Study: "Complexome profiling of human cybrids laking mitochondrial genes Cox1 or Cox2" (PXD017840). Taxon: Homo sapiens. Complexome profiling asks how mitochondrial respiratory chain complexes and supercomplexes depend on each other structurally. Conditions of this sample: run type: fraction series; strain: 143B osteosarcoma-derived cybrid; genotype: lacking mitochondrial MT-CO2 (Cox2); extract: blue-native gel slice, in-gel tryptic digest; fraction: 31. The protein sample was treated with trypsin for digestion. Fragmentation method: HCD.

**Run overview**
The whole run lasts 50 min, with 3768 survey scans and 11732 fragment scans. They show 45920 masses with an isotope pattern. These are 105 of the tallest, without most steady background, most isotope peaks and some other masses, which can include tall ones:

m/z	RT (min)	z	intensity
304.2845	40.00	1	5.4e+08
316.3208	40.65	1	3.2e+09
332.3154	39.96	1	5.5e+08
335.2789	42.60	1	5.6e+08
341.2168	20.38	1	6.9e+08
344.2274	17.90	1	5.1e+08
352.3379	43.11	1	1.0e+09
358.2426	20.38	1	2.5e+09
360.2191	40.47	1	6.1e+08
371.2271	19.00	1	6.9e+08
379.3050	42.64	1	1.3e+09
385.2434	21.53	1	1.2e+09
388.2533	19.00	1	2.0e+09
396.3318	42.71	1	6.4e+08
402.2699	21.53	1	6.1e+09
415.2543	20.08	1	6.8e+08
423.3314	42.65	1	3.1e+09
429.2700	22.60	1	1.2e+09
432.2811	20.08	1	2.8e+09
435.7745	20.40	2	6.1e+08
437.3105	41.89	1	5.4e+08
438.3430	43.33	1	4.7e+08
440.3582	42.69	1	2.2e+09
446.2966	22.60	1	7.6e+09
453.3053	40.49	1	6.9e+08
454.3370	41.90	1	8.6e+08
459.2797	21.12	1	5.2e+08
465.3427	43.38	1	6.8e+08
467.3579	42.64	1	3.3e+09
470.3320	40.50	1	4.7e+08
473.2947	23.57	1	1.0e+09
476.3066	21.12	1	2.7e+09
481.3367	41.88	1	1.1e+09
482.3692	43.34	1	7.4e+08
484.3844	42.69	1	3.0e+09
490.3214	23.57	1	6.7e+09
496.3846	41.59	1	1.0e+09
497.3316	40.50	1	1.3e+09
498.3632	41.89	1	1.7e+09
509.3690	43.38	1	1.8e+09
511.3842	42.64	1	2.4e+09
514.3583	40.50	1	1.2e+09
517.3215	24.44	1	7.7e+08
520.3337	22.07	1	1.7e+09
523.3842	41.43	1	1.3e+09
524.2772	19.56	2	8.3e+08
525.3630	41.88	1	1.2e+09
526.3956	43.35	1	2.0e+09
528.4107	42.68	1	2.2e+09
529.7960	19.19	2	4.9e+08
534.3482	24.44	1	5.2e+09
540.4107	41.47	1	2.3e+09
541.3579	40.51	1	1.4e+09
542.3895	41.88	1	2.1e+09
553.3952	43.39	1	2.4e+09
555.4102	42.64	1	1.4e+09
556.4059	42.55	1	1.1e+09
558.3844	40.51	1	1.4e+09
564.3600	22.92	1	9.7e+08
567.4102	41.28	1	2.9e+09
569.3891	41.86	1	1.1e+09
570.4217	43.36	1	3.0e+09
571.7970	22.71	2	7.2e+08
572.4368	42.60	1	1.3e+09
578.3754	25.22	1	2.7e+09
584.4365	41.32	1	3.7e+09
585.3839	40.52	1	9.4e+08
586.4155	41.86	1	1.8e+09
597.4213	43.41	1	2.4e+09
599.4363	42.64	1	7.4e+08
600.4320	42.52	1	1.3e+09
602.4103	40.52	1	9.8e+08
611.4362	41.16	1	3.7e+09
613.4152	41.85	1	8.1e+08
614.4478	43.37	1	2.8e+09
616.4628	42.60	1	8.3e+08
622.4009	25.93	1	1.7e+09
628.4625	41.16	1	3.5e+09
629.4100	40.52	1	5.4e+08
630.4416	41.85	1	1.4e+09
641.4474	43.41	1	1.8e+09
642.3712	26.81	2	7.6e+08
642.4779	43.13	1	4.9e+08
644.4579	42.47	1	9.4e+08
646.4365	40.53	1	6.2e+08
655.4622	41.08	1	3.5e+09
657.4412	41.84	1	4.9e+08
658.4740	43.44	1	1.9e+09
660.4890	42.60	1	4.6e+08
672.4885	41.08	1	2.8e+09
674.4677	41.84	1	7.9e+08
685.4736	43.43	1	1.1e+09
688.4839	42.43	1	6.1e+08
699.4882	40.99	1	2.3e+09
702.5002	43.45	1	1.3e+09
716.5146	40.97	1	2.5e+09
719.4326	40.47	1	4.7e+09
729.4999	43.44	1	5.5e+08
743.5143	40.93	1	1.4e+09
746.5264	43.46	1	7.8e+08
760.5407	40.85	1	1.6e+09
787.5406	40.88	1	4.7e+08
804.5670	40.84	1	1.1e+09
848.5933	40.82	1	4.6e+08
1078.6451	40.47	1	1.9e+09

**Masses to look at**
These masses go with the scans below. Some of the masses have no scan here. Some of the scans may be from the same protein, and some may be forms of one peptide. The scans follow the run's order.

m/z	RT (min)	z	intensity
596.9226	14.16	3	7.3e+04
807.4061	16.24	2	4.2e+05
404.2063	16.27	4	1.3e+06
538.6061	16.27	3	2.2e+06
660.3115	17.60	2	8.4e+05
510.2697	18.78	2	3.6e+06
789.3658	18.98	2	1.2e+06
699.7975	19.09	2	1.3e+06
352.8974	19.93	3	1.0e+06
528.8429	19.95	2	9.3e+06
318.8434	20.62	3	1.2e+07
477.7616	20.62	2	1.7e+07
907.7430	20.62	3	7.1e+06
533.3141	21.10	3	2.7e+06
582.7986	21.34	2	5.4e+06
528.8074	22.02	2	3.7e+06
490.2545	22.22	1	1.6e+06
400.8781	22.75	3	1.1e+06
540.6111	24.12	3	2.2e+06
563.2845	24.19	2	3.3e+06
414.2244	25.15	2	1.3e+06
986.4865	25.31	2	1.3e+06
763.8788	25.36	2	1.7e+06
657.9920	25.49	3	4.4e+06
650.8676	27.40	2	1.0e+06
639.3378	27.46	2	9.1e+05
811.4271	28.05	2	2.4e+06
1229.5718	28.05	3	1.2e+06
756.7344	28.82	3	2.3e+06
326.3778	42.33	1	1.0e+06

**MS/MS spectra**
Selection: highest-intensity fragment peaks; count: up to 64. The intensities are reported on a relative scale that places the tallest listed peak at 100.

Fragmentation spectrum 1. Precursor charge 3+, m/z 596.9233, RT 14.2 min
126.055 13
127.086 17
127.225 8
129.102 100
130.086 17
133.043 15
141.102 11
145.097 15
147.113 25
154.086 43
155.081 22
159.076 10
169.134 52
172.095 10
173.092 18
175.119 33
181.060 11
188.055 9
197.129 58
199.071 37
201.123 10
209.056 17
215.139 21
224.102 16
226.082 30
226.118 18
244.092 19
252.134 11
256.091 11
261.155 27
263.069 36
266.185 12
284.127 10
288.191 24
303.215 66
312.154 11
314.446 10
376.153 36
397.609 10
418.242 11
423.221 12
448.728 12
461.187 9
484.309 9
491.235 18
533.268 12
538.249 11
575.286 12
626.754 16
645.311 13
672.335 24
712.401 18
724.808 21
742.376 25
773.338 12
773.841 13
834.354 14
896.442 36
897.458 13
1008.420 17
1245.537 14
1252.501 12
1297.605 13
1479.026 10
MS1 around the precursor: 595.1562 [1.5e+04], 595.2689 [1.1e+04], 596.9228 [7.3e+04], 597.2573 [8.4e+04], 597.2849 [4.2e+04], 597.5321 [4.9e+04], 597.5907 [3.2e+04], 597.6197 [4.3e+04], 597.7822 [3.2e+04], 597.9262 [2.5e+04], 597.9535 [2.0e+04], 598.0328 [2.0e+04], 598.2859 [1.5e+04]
Peak annotations: 175.119 y1 +R, 303.215 y2 +K, 418.242 y3 +D, 533.268 y4 +D, 834.354 y6 +D[+57.0215]E, 1008.420 y8 +SS, 1252.501 y10 +ED, 626.754 y10²⁺, 724.808 y12²⁺ +PV, 773.338 y13²⁺ +P, 244.092 b2 +EN, 226.082 b2-H2O, 423.221 int. PPVE, 538.249 int. PPVED, 773.841 y13²⁺ iso1
Shortlist: {"ENPPVEDSSD[+57.0215]EDDKR": "low, 40%", "ENPPVEDSSDE[+57.0215]DDKR": "very low, 30%"}
Localization is not certain.
Protein: Dolichyl-diphosphooligosaccharide--protein glycosyltransferase subunit STT3B (STT3B, Q8TCJ2), if the peptide is right

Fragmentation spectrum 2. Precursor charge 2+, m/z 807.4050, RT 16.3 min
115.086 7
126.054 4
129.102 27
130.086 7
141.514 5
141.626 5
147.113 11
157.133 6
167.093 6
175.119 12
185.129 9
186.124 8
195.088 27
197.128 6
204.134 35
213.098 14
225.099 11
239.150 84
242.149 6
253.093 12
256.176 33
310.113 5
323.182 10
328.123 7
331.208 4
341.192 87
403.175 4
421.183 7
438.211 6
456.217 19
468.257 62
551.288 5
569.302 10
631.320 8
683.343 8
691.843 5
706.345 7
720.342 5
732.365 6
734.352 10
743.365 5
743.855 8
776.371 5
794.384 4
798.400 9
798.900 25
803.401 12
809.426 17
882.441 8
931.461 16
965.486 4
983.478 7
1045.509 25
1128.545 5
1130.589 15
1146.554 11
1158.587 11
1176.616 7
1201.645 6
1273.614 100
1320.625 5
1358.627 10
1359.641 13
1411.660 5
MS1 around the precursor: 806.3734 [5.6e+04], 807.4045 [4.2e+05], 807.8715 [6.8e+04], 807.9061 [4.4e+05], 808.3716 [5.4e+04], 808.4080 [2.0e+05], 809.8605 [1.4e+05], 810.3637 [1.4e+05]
Peak annotations: 147.113 y1 +K, 204.134 y2 +G, 341.192 y3 +H, 456.217 y4 +D, 569.302 y5 +L, 683.343 y6 +N, 882.441 y8 +AQ, 983.478 y9 +T, 1146.554 y10 +Y, 1358.627 y12 +PD, 256.176 b2 +VR, 468.257 b4 +PD, 631.320 b5 +Y, 732.365 b6 +T, 803.401 b7 +A, 931.461 b8 +Q, 1045.509 b9 +N, 1158.587 b10 +L, 1273.614 b11 +D, 734.352 b13²⁺ +HG, 129.102 y1-H2O, 130.086 y1-NH3, 186.124 y2-H2O, 323.182 y3-H2O, 438.211 y4-H2O, 551.288 y5-H2O, 794.384 y7-NH3, 965.486 y9-H2O, 1128.545 y10-H2O, 239.150 b2-NH3, 1130.589 a10, 798.400 prec-H2O²⁺, 798.900 prec-NH3²⁺, 167.093 int. HG-CO, 195.088 int. HG, 225.099 int. DH-CO, 253.093 int. DH, 310.113 int. DHG, 1359.641 y12 iso1
Shortlist: {"VRPDYTAQNLDHGK": "very high, 99%"}
Protein: Small ribosomal subunit protein mS34 (MRPS34, P82930)

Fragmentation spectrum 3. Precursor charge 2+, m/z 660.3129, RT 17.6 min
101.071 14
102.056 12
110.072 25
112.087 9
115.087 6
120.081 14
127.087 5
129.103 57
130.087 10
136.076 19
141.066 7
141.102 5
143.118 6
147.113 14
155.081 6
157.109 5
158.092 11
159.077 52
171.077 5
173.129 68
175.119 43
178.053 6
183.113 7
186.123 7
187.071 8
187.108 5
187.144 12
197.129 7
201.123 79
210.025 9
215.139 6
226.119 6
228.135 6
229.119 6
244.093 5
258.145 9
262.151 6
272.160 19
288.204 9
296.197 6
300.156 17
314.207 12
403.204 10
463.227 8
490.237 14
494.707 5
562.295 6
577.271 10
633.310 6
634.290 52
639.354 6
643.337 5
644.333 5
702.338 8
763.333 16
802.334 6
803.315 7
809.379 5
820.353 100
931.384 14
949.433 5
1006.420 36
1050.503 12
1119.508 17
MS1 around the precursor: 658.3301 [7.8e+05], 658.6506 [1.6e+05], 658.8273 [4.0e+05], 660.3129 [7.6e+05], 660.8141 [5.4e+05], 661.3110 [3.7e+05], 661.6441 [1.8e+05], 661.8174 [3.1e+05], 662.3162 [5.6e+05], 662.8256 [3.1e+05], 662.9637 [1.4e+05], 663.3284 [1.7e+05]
Peak annotations: 175.119 y1 +R, 403.204 y5, 490.237 y6 +S, 577.271 y7 +S, 634.290 y8 +G, 763.333 y9 +E, 820.353 y10 +G, 1006.420 y11 +E[+57.0215], 1119.508 y12 +L, 201.123 b2 +SL, 314.207 b3 +L, 157.109 y1-H2O, 158.092 y1-NH3, 494.707 y11-H2O²⁺, 183.113 b2-H2O, 296.197 b3-H2O, 173.129 a2, 159.077 int. GE-CO, 187.071 int. GE, 244.093 int. E[+57.0215]G, 272.160 int. LE[+57.0215]-CO, 300.156 int. LE[+57.0215], 102.056 imm(E), 112.087 imm(R-NH3)
Shortlist: {"SLLE[+57.0215]GEGSSGGGGR": "high, 90%"}
Protein: Keratin, type I cytoskeletal 10 (KRT10, P13645) (or a close relative), a common contaminant

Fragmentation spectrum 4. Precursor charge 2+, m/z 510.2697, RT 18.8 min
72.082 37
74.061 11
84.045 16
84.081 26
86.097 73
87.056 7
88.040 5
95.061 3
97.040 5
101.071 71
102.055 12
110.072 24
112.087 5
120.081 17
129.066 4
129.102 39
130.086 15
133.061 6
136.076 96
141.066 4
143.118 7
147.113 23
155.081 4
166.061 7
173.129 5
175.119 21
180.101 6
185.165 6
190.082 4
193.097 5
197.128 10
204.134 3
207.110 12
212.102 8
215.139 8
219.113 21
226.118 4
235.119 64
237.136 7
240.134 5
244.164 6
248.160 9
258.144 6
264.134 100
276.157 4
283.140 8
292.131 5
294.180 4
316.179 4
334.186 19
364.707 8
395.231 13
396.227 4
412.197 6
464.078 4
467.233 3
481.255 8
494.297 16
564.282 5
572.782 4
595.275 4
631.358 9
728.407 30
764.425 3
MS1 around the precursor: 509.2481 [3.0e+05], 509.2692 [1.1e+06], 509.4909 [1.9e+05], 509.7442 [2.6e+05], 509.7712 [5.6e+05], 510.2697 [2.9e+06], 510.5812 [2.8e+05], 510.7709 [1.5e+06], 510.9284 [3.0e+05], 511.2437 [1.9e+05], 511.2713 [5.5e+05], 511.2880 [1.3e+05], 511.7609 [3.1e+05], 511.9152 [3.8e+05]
Peak annotations: 147.113 y1 +K, 248.160 y2 +T, 395.231 y3 +F, 494.297 y4 +V, 631.358 y5 +H, 316.179 y5²⁺, 728.407 y6 +P, 364.707 y6²⁺, 129.066 b1 +[+57.0215]-A, 292.131 b2 +Y, 129.102 y1-H2O, 130.086 y1-NH3, 101.071 a1, 264.134 a2, 235.119 int. PH, 237.136 int. HV, 334.186 int. PHV, 481.255 int. PHVF, 72.082 imm(V), 74.061 imm(T), 84.081 imm(K-NH3), 110.072 imm(H), 120.081 imm(F), 136.076 imm(Y)
Shortlist: {"[+57.0215]-AYPHVFTK": "high, 85%"}
Protein: Cytochrome b-c1 complex subunit 8 (UQCRQ, O14949)

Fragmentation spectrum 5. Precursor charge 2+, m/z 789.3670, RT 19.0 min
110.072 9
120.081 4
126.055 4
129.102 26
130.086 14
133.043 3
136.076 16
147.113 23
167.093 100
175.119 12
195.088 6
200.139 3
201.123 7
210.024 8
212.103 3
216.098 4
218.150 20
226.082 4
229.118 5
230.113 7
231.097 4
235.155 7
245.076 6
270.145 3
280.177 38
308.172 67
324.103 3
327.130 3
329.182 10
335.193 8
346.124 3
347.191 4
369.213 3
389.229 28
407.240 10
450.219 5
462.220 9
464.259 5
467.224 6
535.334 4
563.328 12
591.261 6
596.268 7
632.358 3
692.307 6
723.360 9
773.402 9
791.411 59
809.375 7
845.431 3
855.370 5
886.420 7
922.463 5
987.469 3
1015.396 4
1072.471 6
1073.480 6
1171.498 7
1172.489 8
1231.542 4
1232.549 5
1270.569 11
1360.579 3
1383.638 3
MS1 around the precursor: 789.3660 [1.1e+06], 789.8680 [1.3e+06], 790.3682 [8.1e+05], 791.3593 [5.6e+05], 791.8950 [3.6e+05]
Peak annotations: 147.113 y1 +K, 218.150 y2 +A, 347.191 y3 +E, 462.220 y4 +D, 591.261 y5 +E, 692.307 y6 +T, 855.370 y7 +Y, 1015.396 y8 +C[+57.0215], 1171.498 y10 +GV, 1270.569 y11 +V, 1383.638 y12 +L, 308.172 b2 +H[+57.0215]L, 407.240 b3 +V, 464.259 b4 +G, 563.328 b5 +V, 723.360 b6 +C[+57.0215], 886.420 b7 +Y, 987.469 b8 +T, 1231.542 b10 +ED, 1360.579 b11 +E, 129.102 y1-H2O, 130.086 y1-NH3, 200.139 y2-H2O, 201.123 y2-NH3, 329.182 y3-H2O, 389.229 b3-H2O, 167.093 a1, 280.177 a2, 535.334 a5, 231.097 int. TE, 245.076 int. ED, 324.103 int. C[+57.0215]Y, 346.124 int. TED, 110.072 imm(H), 133.043 imm(C(cam)), 136.076 imm(Y), 1232.549 b10 iso1
Shortlist: {"H[+57.0215]LVGVC[+57.0215]YTEDEAK": "low, 55%", "[+57.0215]-HLVGVC[+57.0215]YTEDEAK": "very low, 35%"}
Localization is not certain.
Protein: Cytochrome c1, heme protein, mitochondrial (CYC1, P08574)

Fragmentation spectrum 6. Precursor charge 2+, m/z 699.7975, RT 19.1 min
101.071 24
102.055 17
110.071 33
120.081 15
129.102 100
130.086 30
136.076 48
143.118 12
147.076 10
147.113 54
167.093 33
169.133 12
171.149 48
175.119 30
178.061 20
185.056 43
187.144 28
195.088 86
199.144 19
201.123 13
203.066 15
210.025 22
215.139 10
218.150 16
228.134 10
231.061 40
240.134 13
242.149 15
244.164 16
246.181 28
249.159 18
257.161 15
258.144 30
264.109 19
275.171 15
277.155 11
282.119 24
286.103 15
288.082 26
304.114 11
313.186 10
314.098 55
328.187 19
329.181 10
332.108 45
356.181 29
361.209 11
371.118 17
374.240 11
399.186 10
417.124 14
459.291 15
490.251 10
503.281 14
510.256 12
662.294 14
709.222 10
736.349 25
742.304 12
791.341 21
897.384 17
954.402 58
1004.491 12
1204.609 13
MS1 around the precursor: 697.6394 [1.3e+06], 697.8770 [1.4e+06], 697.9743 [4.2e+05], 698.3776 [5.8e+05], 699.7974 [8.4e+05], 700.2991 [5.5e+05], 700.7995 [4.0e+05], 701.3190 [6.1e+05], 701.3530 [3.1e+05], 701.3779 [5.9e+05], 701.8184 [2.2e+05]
Peak annotations: 147.113 y1 +K, 246.181 y2 +V, 361.209 y3 +D, 490.251 y4 +E, 662.294 y5 +D[+57.0215], 791.341 y6 +E, 954.402 y7 +Y, 231.061 b2 +DD, 332.108 b3 +T, 129.102 y1-H2O, 130.086 y1-NH3, 314.098 b3-H2O, 203.066 a2, 304.114 a3, 417.124 int. D[+57.0215]ED, 102.055 imm(E), 136.076 imm(Y)
Shortlist: {"DDTIYED[+57.0215]EDVK": "moderate, 70%"}
Protein: Cytochrome b-c1 complex subunit 7 (UQCRB, P14927), if the peptide is right

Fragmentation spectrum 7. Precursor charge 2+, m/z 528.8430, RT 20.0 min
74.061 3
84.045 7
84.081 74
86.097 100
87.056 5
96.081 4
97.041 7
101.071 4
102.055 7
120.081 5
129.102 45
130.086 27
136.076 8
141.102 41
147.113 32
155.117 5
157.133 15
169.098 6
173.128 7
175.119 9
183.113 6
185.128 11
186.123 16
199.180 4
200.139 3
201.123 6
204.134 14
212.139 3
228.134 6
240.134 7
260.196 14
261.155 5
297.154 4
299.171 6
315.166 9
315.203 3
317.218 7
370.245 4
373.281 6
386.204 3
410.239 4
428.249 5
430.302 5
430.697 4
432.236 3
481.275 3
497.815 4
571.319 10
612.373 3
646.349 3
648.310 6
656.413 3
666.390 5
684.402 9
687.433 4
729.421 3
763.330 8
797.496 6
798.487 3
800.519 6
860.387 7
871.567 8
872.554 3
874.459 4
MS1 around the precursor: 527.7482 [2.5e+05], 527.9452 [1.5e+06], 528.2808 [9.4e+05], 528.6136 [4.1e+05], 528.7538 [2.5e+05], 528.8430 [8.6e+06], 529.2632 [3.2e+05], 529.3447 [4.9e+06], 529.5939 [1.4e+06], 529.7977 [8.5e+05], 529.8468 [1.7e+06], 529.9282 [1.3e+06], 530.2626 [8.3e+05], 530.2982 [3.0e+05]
Peak annotations: 147.113 y1 +K, 260.196 y2 +L, 373.281 y3 +L, 430.302 y4 +G, 872.554 y8, 185.128 b2 +LA, 684.402 b7, 129.102 y1-H2O, 130.086 y1-NH3, 410.239 b4-NH3, 666.390 b7-H2O, 157.133 a2, 297.154 int. NVT-H2O, 315.166 int. NVT, 74.061 imm(T), 84.081 imm(K-NH3), 86.097 imm(L/I), 87.056 imm(N)
Shortlist: {"LAKNVTGLLK": "very high, 99%"}
Protein: Dedicator of cytokinesis protein 10 (DOCK10, Q96BY6)

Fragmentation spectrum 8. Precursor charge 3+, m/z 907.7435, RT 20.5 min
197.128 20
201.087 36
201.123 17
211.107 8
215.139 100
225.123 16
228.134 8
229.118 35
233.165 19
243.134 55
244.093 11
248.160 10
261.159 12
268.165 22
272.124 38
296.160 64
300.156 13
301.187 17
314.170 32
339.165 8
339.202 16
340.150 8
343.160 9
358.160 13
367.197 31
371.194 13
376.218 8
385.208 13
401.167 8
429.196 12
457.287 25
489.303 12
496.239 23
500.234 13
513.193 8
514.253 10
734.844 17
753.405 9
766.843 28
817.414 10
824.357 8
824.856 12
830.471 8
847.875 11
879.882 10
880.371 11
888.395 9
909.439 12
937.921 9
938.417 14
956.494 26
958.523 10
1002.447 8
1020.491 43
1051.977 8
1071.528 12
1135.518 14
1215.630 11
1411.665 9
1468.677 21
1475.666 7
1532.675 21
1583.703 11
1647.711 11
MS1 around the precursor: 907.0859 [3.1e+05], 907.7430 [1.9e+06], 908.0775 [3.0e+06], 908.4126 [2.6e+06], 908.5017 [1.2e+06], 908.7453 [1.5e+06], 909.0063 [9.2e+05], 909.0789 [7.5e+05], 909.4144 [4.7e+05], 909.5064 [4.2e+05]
Peak annotations: no ion series assigned
Shortlist: no reliable match

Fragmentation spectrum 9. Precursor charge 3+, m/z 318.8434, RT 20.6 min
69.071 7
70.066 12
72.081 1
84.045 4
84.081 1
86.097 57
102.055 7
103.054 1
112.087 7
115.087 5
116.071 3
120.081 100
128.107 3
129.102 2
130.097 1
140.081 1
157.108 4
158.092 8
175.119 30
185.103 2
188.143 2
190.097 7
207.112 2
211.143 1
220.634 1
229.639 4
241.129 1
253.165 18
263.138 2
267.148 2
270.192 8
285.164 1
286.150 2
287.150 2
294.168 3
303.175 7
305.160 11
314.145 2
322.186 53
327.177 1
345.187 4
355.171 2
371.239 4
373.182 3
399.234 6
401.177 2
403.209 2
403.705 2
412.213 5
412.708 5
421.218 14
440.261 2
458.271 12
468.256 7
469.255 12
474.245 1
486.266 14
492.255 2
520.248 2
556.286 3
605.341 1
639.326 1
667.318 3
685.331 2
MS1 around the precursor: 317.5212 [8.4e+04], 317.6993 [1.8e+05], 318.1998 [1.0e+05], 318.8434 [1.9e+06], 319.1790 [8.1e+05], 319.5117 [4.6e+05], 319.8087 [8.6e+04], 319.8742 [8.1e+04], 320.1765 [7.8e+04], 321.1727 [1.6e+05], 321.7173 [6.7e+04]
Peak annotations: 175.119 y1 +R, 322.186 y2 +F, 469.255 y3 +F, 556.286 y4 +S, 685.331 y5 +E, 421.218 y6²⁺ +R, 270.192 b2 +IR, 399.234 b3 +E, 486.266 b4 +S, 157.108 y1-H2O, 158.092 y1-NH3, 305.160 y2-NH3, 667.318 y5-H2O, 412.213 y6-H2O²⁺, 412.708 y6-NH3²⁺, 253.165 b2-NH3, 468.256 b4-H2O, 371.239 a3, 458.271 a4, 286.150 int. RE, 355.171 int. RES-H2O, 373.182 int. RES, 520.248 int. RESF, 84.045 imm(E-H2O), 86.097 imm(L/I), 102.055 imm(E), 112.087 imm(R-NH3), 120.081 imm(F)
Shortlist: {"IRESFFR": "very high, 99%"}
Protein: Cytochrome b-c1 complex subunit 8 (UQCRQ, O14949)

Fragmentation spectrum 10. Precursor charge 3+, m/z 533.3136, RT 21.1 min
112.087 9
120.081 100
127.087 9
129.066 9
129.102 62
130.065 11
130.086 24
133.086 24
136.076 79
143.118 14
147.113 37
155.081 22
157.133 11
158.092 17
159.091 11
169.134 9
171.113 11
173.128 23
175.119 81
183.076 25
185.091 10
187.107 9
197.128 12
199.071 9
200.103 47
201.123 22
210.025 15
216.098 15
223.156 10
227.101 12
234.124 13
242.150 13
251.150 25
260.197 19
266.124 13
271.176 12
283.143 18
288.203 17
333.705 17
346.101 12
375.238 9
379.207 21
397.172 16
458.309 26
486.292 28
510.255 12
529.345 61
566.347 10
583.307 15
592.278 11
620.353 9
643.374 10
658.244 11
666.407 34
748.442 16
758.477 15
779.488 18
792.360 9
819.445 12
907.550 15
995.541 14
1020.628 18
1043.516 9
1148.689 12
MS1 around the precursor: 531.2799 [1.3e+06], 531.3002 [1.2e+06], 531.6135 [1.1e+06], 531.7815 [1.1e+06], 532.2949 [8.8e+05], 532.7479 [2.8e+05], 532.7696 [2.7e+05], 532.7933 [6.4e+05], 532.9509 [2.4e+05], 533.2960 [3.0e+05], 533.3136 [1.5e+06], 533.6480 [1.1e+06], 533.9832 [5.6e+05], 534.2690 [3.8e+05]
Peak annotations: 175.119 y1 +R, 288.203 y2 +L, 458.309 y4 +AV, 529.345 y5 +A, 666.407 y6 +H, 333.705 y6²⁺, 779.488 y7 +L, 907.550 y8 +Q, 1020.628 y9 +L, 1148.689 y10 +Q, 643.374 y11²⁺ +H, 200.103 b2 +AQ, 819.445 b7, 158.092 y1-NH3, 271.176 y2-NH3, 183.076 b2-NH3, 242.150 int. AAV, 379.207 int. QLH, 112.087 imm(R-NH3)
Shortlist: {"AQLHQLQLHAAVLR": "very high, 99%"}
Protein: V-type proton ATPase 116 kDa subunit a 3 (TCIRG1, Q13488)

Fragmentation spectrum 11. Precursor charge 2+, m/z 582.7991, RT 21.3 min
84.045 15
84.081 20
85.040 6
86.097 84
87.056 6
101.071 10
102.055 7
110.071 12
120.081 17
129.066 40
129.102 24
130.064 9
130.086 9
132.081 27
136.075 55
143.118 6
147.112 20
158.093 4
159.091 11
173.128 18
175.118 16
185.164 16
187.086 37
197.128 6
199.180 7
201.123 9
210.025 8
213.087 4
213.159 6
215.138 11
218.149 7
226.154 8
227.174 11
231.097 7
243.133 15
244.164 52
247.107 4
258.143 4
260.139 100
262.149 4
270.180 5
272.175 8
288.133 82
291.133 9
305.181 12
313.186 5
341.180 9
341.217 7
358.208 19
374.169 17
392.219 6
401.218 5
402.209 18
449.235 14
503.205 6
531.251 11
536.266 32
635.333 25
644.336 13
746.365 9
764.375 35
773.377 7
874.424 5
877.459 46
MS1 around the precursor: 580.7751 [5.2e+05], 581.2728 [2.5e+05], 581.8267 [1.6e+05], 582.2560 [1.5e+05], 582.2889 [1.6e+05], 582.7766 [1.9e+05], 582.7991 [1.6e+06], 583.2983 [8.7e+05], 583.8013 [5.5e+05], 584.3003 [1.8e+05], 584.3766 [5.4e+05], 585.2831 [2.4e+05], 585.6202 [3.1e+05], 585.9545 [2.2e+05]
Peak annotations: 147.112 y1 +K, 218.149 y2 +A, 305.181 y3 +S, 449.235 y5 +GS, 536.266 y6 +S, 635.333 y7 +V, 764.375 y8 +E, 877.459 y9 +I, 288.133 b2 +TW, 401.218 b3 +I, 773.377 b7, 129.102 y1-H2O, 130.086 y1-NH3, 201.123 y2-NH3, 746.365 y8-H2O, 260.139 a2, 215.138 int. IE-CO, 243.133 int. IE, 84.045 imm(E-H2O), 84.081 imm(K-NH3), 86.097 imm(L/I), 102.055 imm(E), 159.091 imm(W)
Shortlist: {"TWIEVSGSSAK": "very high, 99%"}
Protein: Protein transport protein Sec61 subunit alpha isoform 1 (SEC61A1, P61619) (or a close relative)

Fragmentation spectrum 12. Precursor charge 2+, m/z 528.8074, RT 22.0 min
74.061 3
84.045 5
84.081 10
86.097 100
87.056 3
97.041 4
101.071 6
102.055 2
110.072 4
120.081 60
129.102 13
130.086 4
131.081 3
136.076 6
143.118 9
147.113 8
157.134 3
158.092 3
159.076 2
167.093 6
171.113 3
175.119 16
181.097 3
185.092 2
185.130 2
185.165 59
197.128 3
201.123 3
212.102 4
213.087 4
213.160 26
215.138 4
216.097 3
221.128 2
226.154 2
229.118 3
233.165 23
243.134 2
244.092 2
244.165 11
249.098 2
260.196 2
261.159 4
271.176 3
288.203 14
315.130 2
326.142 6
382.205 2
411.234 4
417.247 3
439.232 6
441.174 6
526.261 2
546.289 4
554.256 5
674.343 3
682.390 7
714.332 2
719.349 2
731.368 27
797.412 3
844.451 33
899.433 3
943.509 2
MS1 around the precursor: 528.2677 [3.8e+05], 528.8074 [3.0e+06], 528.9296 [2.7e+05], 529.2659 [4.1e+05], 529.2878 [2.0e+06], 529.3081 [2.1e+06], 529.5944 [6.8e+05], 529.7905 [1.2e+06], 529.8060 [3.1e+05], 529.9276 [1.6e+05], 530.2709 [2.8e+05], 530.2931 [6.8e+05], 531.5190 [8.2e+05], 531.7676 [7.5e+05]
Peak annotations: 175.119 y1 +R, 288.203 y2 +L, 417.247 y3 +E, 546.289 y4 +E, 674.343 y5 +Q, 731.368 y6 +G, 844.451 y7 +L, 213.160 b2 +LV, 158.092 y1-NH3, 271.176 y2-NH3, 185.165 a2, 143.118 int. LG-CO, 171.113 int. LG, 215.138 int. EL-CO, 243.134 int. EL, 315.130 int. GQE, 84.045 imm(E-H2O), 86.097 imm(L/I), 101.071 imm(Q), 102.055 imm(E)
Shortlist: {"LVLGQEELR": "very high, 99%"}
Protein: Chondroitin sulfate proteoglycan 4 (CSPG4, Q6UVK1)

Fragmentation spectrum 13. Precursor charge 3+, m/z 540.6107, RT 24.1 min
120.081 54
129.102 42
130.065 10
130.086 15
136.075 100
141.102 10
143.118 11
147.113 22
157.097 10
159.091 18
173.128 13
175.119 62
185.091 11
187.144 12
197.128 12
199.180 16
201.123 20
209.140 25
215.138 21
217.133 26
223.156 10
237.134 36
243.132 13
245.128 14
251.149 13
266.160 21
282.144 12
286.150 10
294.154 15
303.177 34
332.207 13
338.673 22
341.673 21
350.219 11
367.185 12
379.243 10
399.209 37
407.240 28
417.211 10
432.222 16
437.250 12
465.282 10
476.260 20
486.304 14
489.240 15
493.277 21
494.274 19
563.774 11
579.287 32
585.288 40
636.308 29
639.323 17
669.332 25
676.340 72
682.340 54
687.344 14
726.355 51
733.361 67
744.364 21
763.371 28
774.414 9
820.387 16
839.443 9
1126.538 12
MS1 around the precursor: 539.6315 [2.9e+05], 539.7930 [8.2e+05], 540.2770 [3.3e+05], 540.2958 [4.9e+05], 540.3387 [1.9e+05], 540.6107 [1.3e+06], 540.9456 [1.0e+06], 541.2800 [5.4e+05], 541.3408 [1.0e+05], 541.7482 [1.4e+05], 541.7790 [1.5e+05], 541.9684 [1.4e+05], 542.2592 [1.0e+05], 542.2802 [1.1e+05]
Peak annotations: 175.119 y1 +R, 303.177 y2 +Q, 432.222 y3 +E, 579.287 y4 +F, 676.340 y5 +P, 338.673 y5²⁺, 763.371 y6 +S, 563.774 y9²⁺ +YSL, 294.154 b2 +[+57.0215]-HV, 407.240 b3 +I, 494.274 b4 +S, 744.364 b6 +YS, 286.150 y2-NH3, 476.260 b4-H2O, 639.323 b5-H2O, 726.355 b6-H2O, 839.443 b7-H2O, 266.160 a2, 379.243 a3, 157.097 int. SP-CO, 173.128 int. IS-CO, 185.091 int. SP, 201.123 int. IS, 217.133 int. PF-CO, 245.128 int. PF, 120.081 imm(F), 136.075 imm(Y)
Shortlist: {"[+57.0215]-HVISYSLSPFEQR": "very low, 30%", "H[+57.0215]VISYSLSPFEQR": "very low, 25%"}
Localization is not certain.
Protein: Cytochrome b-c1 complex subunit 8 (UQCRQ, O14949), if the peptide is right

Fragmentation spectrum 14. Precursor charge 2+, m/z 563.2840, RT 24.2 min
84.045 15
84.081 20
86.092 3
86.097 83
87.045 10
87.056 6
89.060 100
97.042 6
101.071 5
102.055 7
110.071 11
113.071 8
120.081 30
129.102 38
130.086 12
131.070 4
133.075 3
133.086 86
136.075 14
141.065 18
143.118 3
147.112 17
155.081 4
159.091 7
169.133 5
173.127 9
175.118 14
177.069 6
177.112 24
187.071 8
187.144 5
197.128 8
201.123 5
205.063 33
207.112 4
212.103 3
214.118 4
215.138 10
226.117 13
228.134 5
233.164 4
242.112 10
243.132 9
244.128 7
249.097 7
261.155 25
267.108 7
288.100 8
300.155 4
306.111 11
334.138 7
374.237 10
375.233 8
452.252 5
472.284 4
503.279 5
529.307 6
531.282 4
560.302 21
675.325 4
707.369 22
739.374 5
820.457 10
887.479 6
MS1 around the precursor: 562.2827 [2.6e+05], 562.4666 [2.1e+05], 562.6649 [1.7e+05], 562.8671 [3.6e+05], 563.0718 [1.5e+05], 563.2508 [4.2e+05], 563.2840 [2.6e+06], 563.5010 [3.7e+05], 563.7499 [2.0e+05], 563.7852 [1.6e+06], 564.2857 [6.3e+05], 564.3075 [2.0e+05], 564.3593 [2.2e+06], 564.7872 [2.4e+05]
Peak annotations: 147.112 y1 +K, 261.155 y2 +N, 374.237 y3 +L, 503.279 y4 +E, 560.302 y5 +G, 707.369 y6 +F, 820.457 y7 +L, 205.063 b2 +M[+15.9949]G, 306.111 b3 +T, 129.102 y1-H2O, 130.086 y1-NH3, 244.128 y2-NH3, 452.252 y8-H2O²⁺, 141.065 b2-CH4SO, 242.112 b3-CH4SO, 288.100 b3-H2O, 177.069 a2, 531.282 prec-CH4SO²⁺, 300.155 int. GEL, 334.138 int. FGE, 84.045 imm(E-H2O), 84.081 imm(K-NH3), 86.097 imm(L/I), 87.056 imm(N), 102.055 imm(E), 120.081 imm(F)
Shortlist: {"M[+15.9949]GTLFGELNK": "very high, 99%"}
Protein: Uncharacterized protein FAM241A (FAM241A, Q8N8J7)

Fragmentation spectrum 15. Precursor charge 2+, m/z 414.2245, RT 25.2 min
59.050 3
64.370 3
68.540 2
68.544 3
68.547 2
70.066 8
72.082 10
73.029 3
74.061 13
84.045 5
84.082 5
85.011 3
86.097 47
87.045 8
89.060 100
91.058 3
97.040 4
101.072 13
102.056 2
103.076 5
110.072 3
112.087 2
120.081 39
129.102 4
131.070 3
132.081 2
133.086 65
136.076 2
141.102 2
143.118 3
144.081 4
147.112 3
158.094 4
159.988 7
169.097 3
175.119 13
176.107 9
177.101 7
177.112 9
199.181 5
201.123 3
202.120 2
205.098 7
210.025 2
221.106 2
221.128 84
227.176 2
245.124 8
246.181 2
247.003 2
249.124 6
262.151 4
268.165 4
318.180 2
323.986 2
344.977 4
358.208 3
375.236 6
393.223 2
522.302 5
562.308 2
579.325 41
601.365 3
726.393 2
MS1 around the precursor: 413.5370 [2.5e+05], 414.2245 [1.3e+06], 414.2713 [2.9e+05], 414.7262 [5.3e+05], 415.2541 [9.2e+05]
Peak annotations: 175.119 y1 +R, 262.151 y2 +S, 375.236 y3 +L, 522.302 y4 +F, 579.325 y5 +G, 726.393 y6 +F, 249.124 b2 +TF, 158.094 y1-NH3, 245.124 y2-NH3, 358.208 y3-NH3, 74.061 a1, 221.128 a2, 177.101 int. FG-CO, 201.123 int. LS, 205.098 int. FG, 318.180 int. GFL, 86.097 imm(L/I), 112.087 imm(R-NH3), 120.081 imm(F)
Shortlist: {"TFGFLSR": "very high, 99%"}
Protein: Transmembrane protein 186 (TMEM186, Q96B77)

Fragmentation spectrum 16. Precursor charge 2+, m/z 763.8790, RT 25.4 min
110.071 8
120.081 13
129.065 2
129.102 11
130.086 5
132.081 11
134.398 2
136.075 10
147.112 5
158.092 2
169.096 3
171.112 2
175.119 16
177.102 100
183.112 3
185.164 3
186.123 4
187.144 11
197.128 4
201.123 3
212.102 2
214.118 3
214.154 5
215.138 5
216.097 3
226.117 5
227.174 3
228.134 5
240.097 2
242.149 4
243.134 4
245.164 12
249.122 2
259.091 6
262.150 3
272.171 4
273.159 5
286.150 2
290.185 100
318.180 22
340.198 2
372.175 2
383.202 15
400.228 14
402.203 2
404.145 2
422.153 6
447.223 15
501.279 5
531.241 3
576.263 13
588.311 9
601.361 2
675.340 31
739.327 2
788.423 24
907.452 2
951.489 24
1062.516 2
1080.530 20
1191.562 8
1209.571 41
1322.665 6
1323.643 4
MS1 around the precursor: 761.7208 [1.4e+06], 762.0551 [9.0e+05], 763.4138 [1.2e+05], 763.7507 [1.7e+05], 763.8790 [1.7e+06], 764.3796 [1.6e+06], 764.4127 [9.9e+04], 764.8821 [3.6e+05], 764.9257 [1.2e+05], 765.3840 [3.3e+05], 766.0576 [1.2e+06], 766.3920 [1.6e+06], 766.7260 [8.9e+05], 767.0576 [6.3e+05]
Peak annotations: 175.119 y1 +R, 400.228 y3 +PQ, 501.279 y4 +T, 588.311 y5 +S, 675.340 y6 +S, 788.423 y7 +L, 951.489 y8 +Y, 1080.530 y9 +E, 1209.571 y10 +E, 1322.665 y11 +L, 318.180 b2 +[+57.0215]-FL, 447.223 b3 +E, 576.263 b4 +E, 739.327 b5 +Y, 158.092 y1-NH3, 286.150 y2-NH3, 383.202 y3-NH3, 1062.516 y9-H2O, 1191.562 y10-H2O, 177.102 a1, 290.185 a2, 183.112 int. LS-H2O, 201.123 int. LS, 215.138 int. LE-CO, 226.117 int. PQ, 243.134 int. LE, 259.091 int. EE, 372.175 int. LEE, 404.145 int. EEY-H2O, 422.153 int. EEY, 120.081 imm(F), 136.075 imm(Y)
Shortlist: {"[+57.0215]-FLEEYLSSTPQR": "high, 85%"}
Protein: Dolichyl-diphosphooligosaccharide--protein glycosyltransferase subunit DAD1 (DAD1, P61803)

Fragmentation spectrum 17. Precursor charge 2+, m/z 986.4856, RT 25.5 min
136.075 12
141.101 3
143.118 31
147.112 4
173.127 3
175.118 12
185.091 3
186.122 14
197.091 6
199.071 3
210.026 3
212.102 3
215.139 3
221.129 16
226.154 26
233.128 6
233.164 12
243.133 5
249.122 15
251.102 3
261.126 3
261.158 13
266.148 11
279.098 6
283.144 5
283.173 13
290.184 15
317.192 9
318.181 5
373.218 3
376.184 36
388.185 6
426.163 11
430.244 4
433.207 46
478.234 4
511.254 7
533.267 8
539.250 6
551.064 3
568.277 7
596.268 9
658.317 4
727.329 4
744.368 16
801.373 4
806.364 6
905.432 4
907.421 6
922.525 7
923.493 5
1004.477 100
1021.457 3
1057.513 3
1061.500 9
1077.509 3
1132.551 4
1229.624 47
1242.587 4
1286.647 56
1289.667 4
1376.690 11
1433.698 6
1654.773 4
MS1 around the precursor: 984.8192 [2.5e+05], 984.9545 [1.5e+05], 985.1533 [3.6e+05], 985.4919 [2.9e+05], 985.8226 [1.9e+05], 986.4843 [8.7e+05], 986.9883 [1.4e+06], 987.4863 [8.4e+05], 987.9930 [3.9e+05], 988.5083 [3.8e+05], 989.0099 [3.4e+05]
Peak annotations: 175.118 y1 +R, 317.192 y3 +AA, 533.267 y5 +SE, 744.368 y7 +PN, 907.421 y8 +Y, 1004.477 y9 +P, 1229.624 y11 +PK, 1376.690 y12 +F, 1654.773 y14 +DY, 318.181 b2 +[+57.0215]-LF, 433.207 b3 +D, 596.268 b4 +Y, 727.329 y7-NH3, 143.118 a1, 290.184 a2, 568.277 a4, 212.102 int. PN, 226.154 int. PK, 251.102 int. DY-CO, 279.098 int. DY, 426.163 int. FDY, 136.075 imm(Y)
Shortlist: {"[+57.0215]-LFDYFPKPYPNSEAAR": "moderate, 65%", "LFD[+57.0215]YFPKPYPNSEAAR": "very low, 5%"}
Localization is not certain.
Protein: Cytochrome c1, heme protein, mitochondrial (CYC1, P08574), if the peptide is right

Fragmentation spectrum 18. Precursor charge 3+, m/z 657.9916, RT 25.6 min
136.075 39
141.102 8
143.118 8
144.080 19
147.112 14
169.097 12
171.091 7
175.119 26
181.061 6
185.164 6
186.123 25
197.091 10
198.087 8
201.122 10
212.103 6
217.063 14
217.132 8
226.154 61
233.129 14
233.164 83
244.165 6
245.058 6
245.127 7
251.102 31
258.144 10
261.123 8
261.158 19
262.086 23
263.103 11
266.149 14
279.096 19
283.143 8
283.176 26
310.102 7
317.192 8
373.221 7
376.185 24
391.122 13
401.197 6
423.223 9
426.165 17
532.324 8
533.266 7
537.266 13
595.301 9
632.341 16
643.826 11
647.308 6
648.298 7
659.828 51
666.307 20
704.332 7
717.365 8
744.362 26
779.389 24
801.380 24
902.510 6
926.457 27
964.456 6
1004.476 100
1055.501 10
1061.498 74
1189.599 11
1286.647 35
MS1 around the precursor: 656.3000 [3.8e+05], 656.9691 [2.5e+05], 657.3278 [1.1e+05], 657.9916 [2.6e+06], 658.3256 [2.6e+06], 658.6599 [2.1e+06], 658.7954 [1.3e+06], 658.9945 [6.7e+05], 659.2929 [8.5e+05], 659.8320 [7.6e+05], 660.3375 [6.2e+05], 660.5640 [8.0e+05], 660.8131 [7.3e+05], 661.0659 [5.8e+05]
Peak annotations: no ion series assigned
Shortlist: unknown

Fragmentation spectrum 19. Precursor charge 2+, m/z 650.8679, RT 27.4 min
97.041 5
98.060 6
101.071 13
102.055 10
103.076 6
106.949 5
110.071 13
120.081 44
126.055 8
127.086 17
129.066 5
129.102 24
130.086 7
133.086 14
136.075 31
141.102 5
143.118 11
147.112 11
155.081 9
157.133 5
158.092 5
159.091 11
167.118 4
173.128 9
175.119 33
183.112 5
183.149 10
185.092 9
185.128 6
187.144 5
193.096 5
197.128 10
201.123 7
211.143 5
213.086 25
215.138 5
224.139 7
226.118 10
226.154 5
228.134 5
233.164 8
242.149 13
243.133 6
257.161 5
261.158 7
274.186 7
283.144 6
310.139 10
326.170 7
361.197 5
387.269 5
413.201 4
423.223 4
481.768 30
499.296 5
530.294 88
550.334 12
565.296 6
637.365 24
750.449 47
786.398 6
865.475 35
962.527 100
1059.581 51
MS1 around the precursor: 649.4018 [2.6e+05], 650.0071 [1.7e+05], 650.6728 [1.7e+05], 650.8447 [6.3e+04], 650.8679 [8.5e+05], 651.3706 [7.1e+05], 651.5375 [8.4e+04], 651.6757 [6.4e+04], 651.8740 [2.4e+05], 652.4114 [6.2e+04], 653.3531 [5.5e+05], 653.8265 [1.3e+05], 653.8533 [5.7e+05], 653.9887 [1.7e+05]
Peak annotations: 175.119 y1 +R, 274.186 y2 +V, 387.269 y3 +I, 550.334 y4 +Y, 637.365 y5 +S, 750.449 y6 +L, 865.475 y7 +D, 962.527 y8 +P, 481.768 y8²⁺, 1059.581 y9 +P, 530.294 y9²⁺, 129.066 b2 +GA, 242.149 b3 +L, 158.092 y1-NH3, 257.161 y2-NH3, 224.139 b3-H2O, 101.071 a2, 157.133 int. AL-CO, 173.128 int. LS-CO, 183.112 int. LS-H2O, 183.149 int. LP-CO, 185.092 int. PD-CO, 185.128 int. AL, 201.123 int. LS, 211.143 int. LP, 213.086 int. PD, 310.139 int. PPD, 326.170 int. PDL, 413.201 int. PDLS, 423.223 int. LPPD, 136.075 imm(Y)
Shortlist: {"GALPPDLSYIVR": "very high, 99%"}
Protein: Cytochrome c1, heme protein, mitochondrial (CYC1, P08574)

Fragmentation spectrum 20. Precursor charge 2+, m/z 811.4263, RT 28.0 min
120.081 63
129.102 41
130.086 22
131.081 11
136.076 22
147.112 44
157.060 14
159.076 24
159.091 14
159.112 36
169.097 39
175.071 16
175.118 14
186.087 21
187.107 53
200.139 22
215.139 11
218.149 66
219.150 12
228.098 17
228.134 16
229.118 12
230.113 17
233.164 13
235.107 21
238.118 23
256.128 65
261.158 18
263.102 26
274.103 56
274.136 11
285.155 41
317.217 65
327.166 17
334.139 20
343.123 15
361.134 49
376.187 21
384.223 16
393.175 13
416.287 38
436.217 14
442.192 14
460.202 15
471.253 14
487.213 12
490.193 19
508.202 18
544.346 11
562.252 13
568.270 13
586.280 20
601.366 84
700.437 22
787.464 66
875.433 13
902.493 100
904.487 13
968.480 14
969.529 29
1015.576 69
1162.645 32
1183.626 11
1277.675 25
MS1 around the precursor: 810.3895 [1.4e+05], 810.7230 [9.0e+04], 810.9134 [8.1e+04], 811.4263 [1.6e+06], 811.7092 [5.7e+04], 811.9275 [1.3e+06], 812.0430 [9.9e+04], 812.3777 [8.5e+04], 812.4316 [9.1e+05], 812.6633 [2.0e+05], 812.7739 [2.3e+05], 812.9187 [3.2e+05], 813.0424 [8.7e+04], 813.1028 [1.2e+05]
Peak annotations: no ion series assigned
Shortlist: none found

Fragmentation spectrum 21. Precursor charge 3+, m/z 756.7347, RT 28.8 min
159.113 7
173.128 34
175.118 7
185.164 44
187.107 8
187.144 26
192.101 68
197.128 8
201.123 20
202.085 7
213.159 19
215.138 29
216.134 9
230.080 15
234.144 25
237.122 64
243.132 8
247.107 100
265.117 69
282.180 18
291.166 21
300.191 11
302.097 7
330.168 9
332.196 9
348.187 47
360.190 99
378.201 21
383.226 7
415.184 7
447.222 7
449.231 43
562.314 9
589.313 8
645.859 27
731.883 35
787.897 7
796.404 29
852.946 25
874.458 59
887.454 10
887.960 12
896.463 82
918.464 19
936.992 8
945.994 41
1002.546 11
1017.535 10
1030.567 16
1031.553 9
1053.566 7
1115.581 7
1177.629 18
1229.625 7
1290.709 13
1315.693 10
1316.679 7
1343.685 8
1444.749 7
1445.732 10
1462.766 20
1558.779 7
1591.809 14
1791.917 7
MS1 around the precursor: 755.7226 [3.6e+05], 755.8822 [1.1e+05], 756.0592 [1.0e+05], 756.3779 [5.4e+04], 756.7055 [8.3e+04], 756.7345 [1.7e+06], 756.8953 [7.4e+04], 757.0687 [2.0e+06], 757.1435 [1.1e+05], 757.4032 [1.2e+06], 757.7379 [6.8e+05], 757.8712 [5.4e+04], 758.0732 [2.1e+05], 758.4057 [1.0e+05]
Peak annotations: no ion series assigned
Shortlist: unknown

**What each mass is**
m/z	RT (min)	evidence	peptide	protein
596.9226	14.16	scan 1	ENPPVEDSSD[+57.0215]EDDKR (only a guess)	STT3B, if the peptide is right
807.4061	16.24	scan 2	VRPDYTAQNLDHGK	MRPS34
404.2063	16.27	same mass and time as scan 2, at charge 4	VRPDYTAQNLDHGK	MRPS34
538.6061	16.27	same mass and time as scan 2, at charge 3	VRPDYTAQNLDHGK	MRPS34
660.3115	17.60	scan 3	SLLE[+57.0215]GEGSSGGGGR	KRT10 (or a close relative), a contaminant
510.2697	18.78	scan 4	[+57.0215]-AYPHVFTK	UQCRQ
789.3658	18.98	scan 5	H[+57.0215]LVGVC[+57.0215]YTEDEAK (site uncertain)	CYC1
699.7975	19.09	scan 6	DDTIYED[+57.0215]EDVK (uncertain)	UQCRB, if the peptide is right
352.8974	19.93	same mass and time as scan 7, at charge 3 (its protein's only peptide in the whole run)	LAKNVTGLLK	DOCK10 (rests on one peptide)
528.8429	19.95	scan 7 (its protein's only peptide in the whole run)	LAKNVTGLLK	DOCK10 (rests on one peptide)
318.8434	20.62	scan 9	IRESFFR	UQCRQ
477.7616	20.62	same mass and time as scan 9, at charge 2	IRESFFR	UQCRQ
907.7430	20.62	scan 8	unassigned	-
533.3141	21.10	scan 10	AQLHQLQLHAAVLR	TCIRG1
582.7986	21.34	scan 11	TWIEVSGSSAK	SEC61A1 (or a close relative)
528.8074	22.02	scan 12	LVLGQEELR	CSPG4
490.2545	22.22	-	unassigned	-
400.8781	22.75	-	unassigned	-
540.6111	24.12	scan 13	[+57.0215]-HVISYSLSPFEQR (only a guess)	UQCRQ, if the peptide is right
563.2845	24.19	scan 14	M[+15.9949]GTLFGELNK	FAM241A
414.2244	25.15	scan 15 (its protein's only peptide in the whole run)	TFGFLSR	TMEM186 (rests on one peptide)
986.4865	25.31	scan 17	[+57.0215]-LFDYFPKPYPNSEAAR (uncertain)	CYC1, if the peptide is right
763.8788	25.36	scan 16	[+57.0215]-FLEEYLSSTPQR	DAD1
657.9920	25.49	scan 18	unassigned	-
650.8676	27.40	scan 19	GALPPDLSYIVR	CYC1
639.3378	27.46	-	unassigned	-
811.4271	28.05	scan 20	unassigned	-
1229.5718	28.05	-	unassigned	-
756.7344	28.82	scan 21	unassigned	-
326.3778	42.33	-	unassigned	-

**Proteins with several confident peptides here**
- Scans 4 and 9: 2 peptides of Cytochrome b-c1 complex subunit 8 (UQCRQ, O14949). These scans cover residues 26-33 and 42-48 of its 82 residues. Scan 13 may belong here too.
- Scans 5 and 19: 2 peptides of Cytochrome c1, heme protein, mitochondrial (CYC1, P08574). These scans cover residues 134-146 and 191-202 of its 325 residues. Scan 17 may belong here too.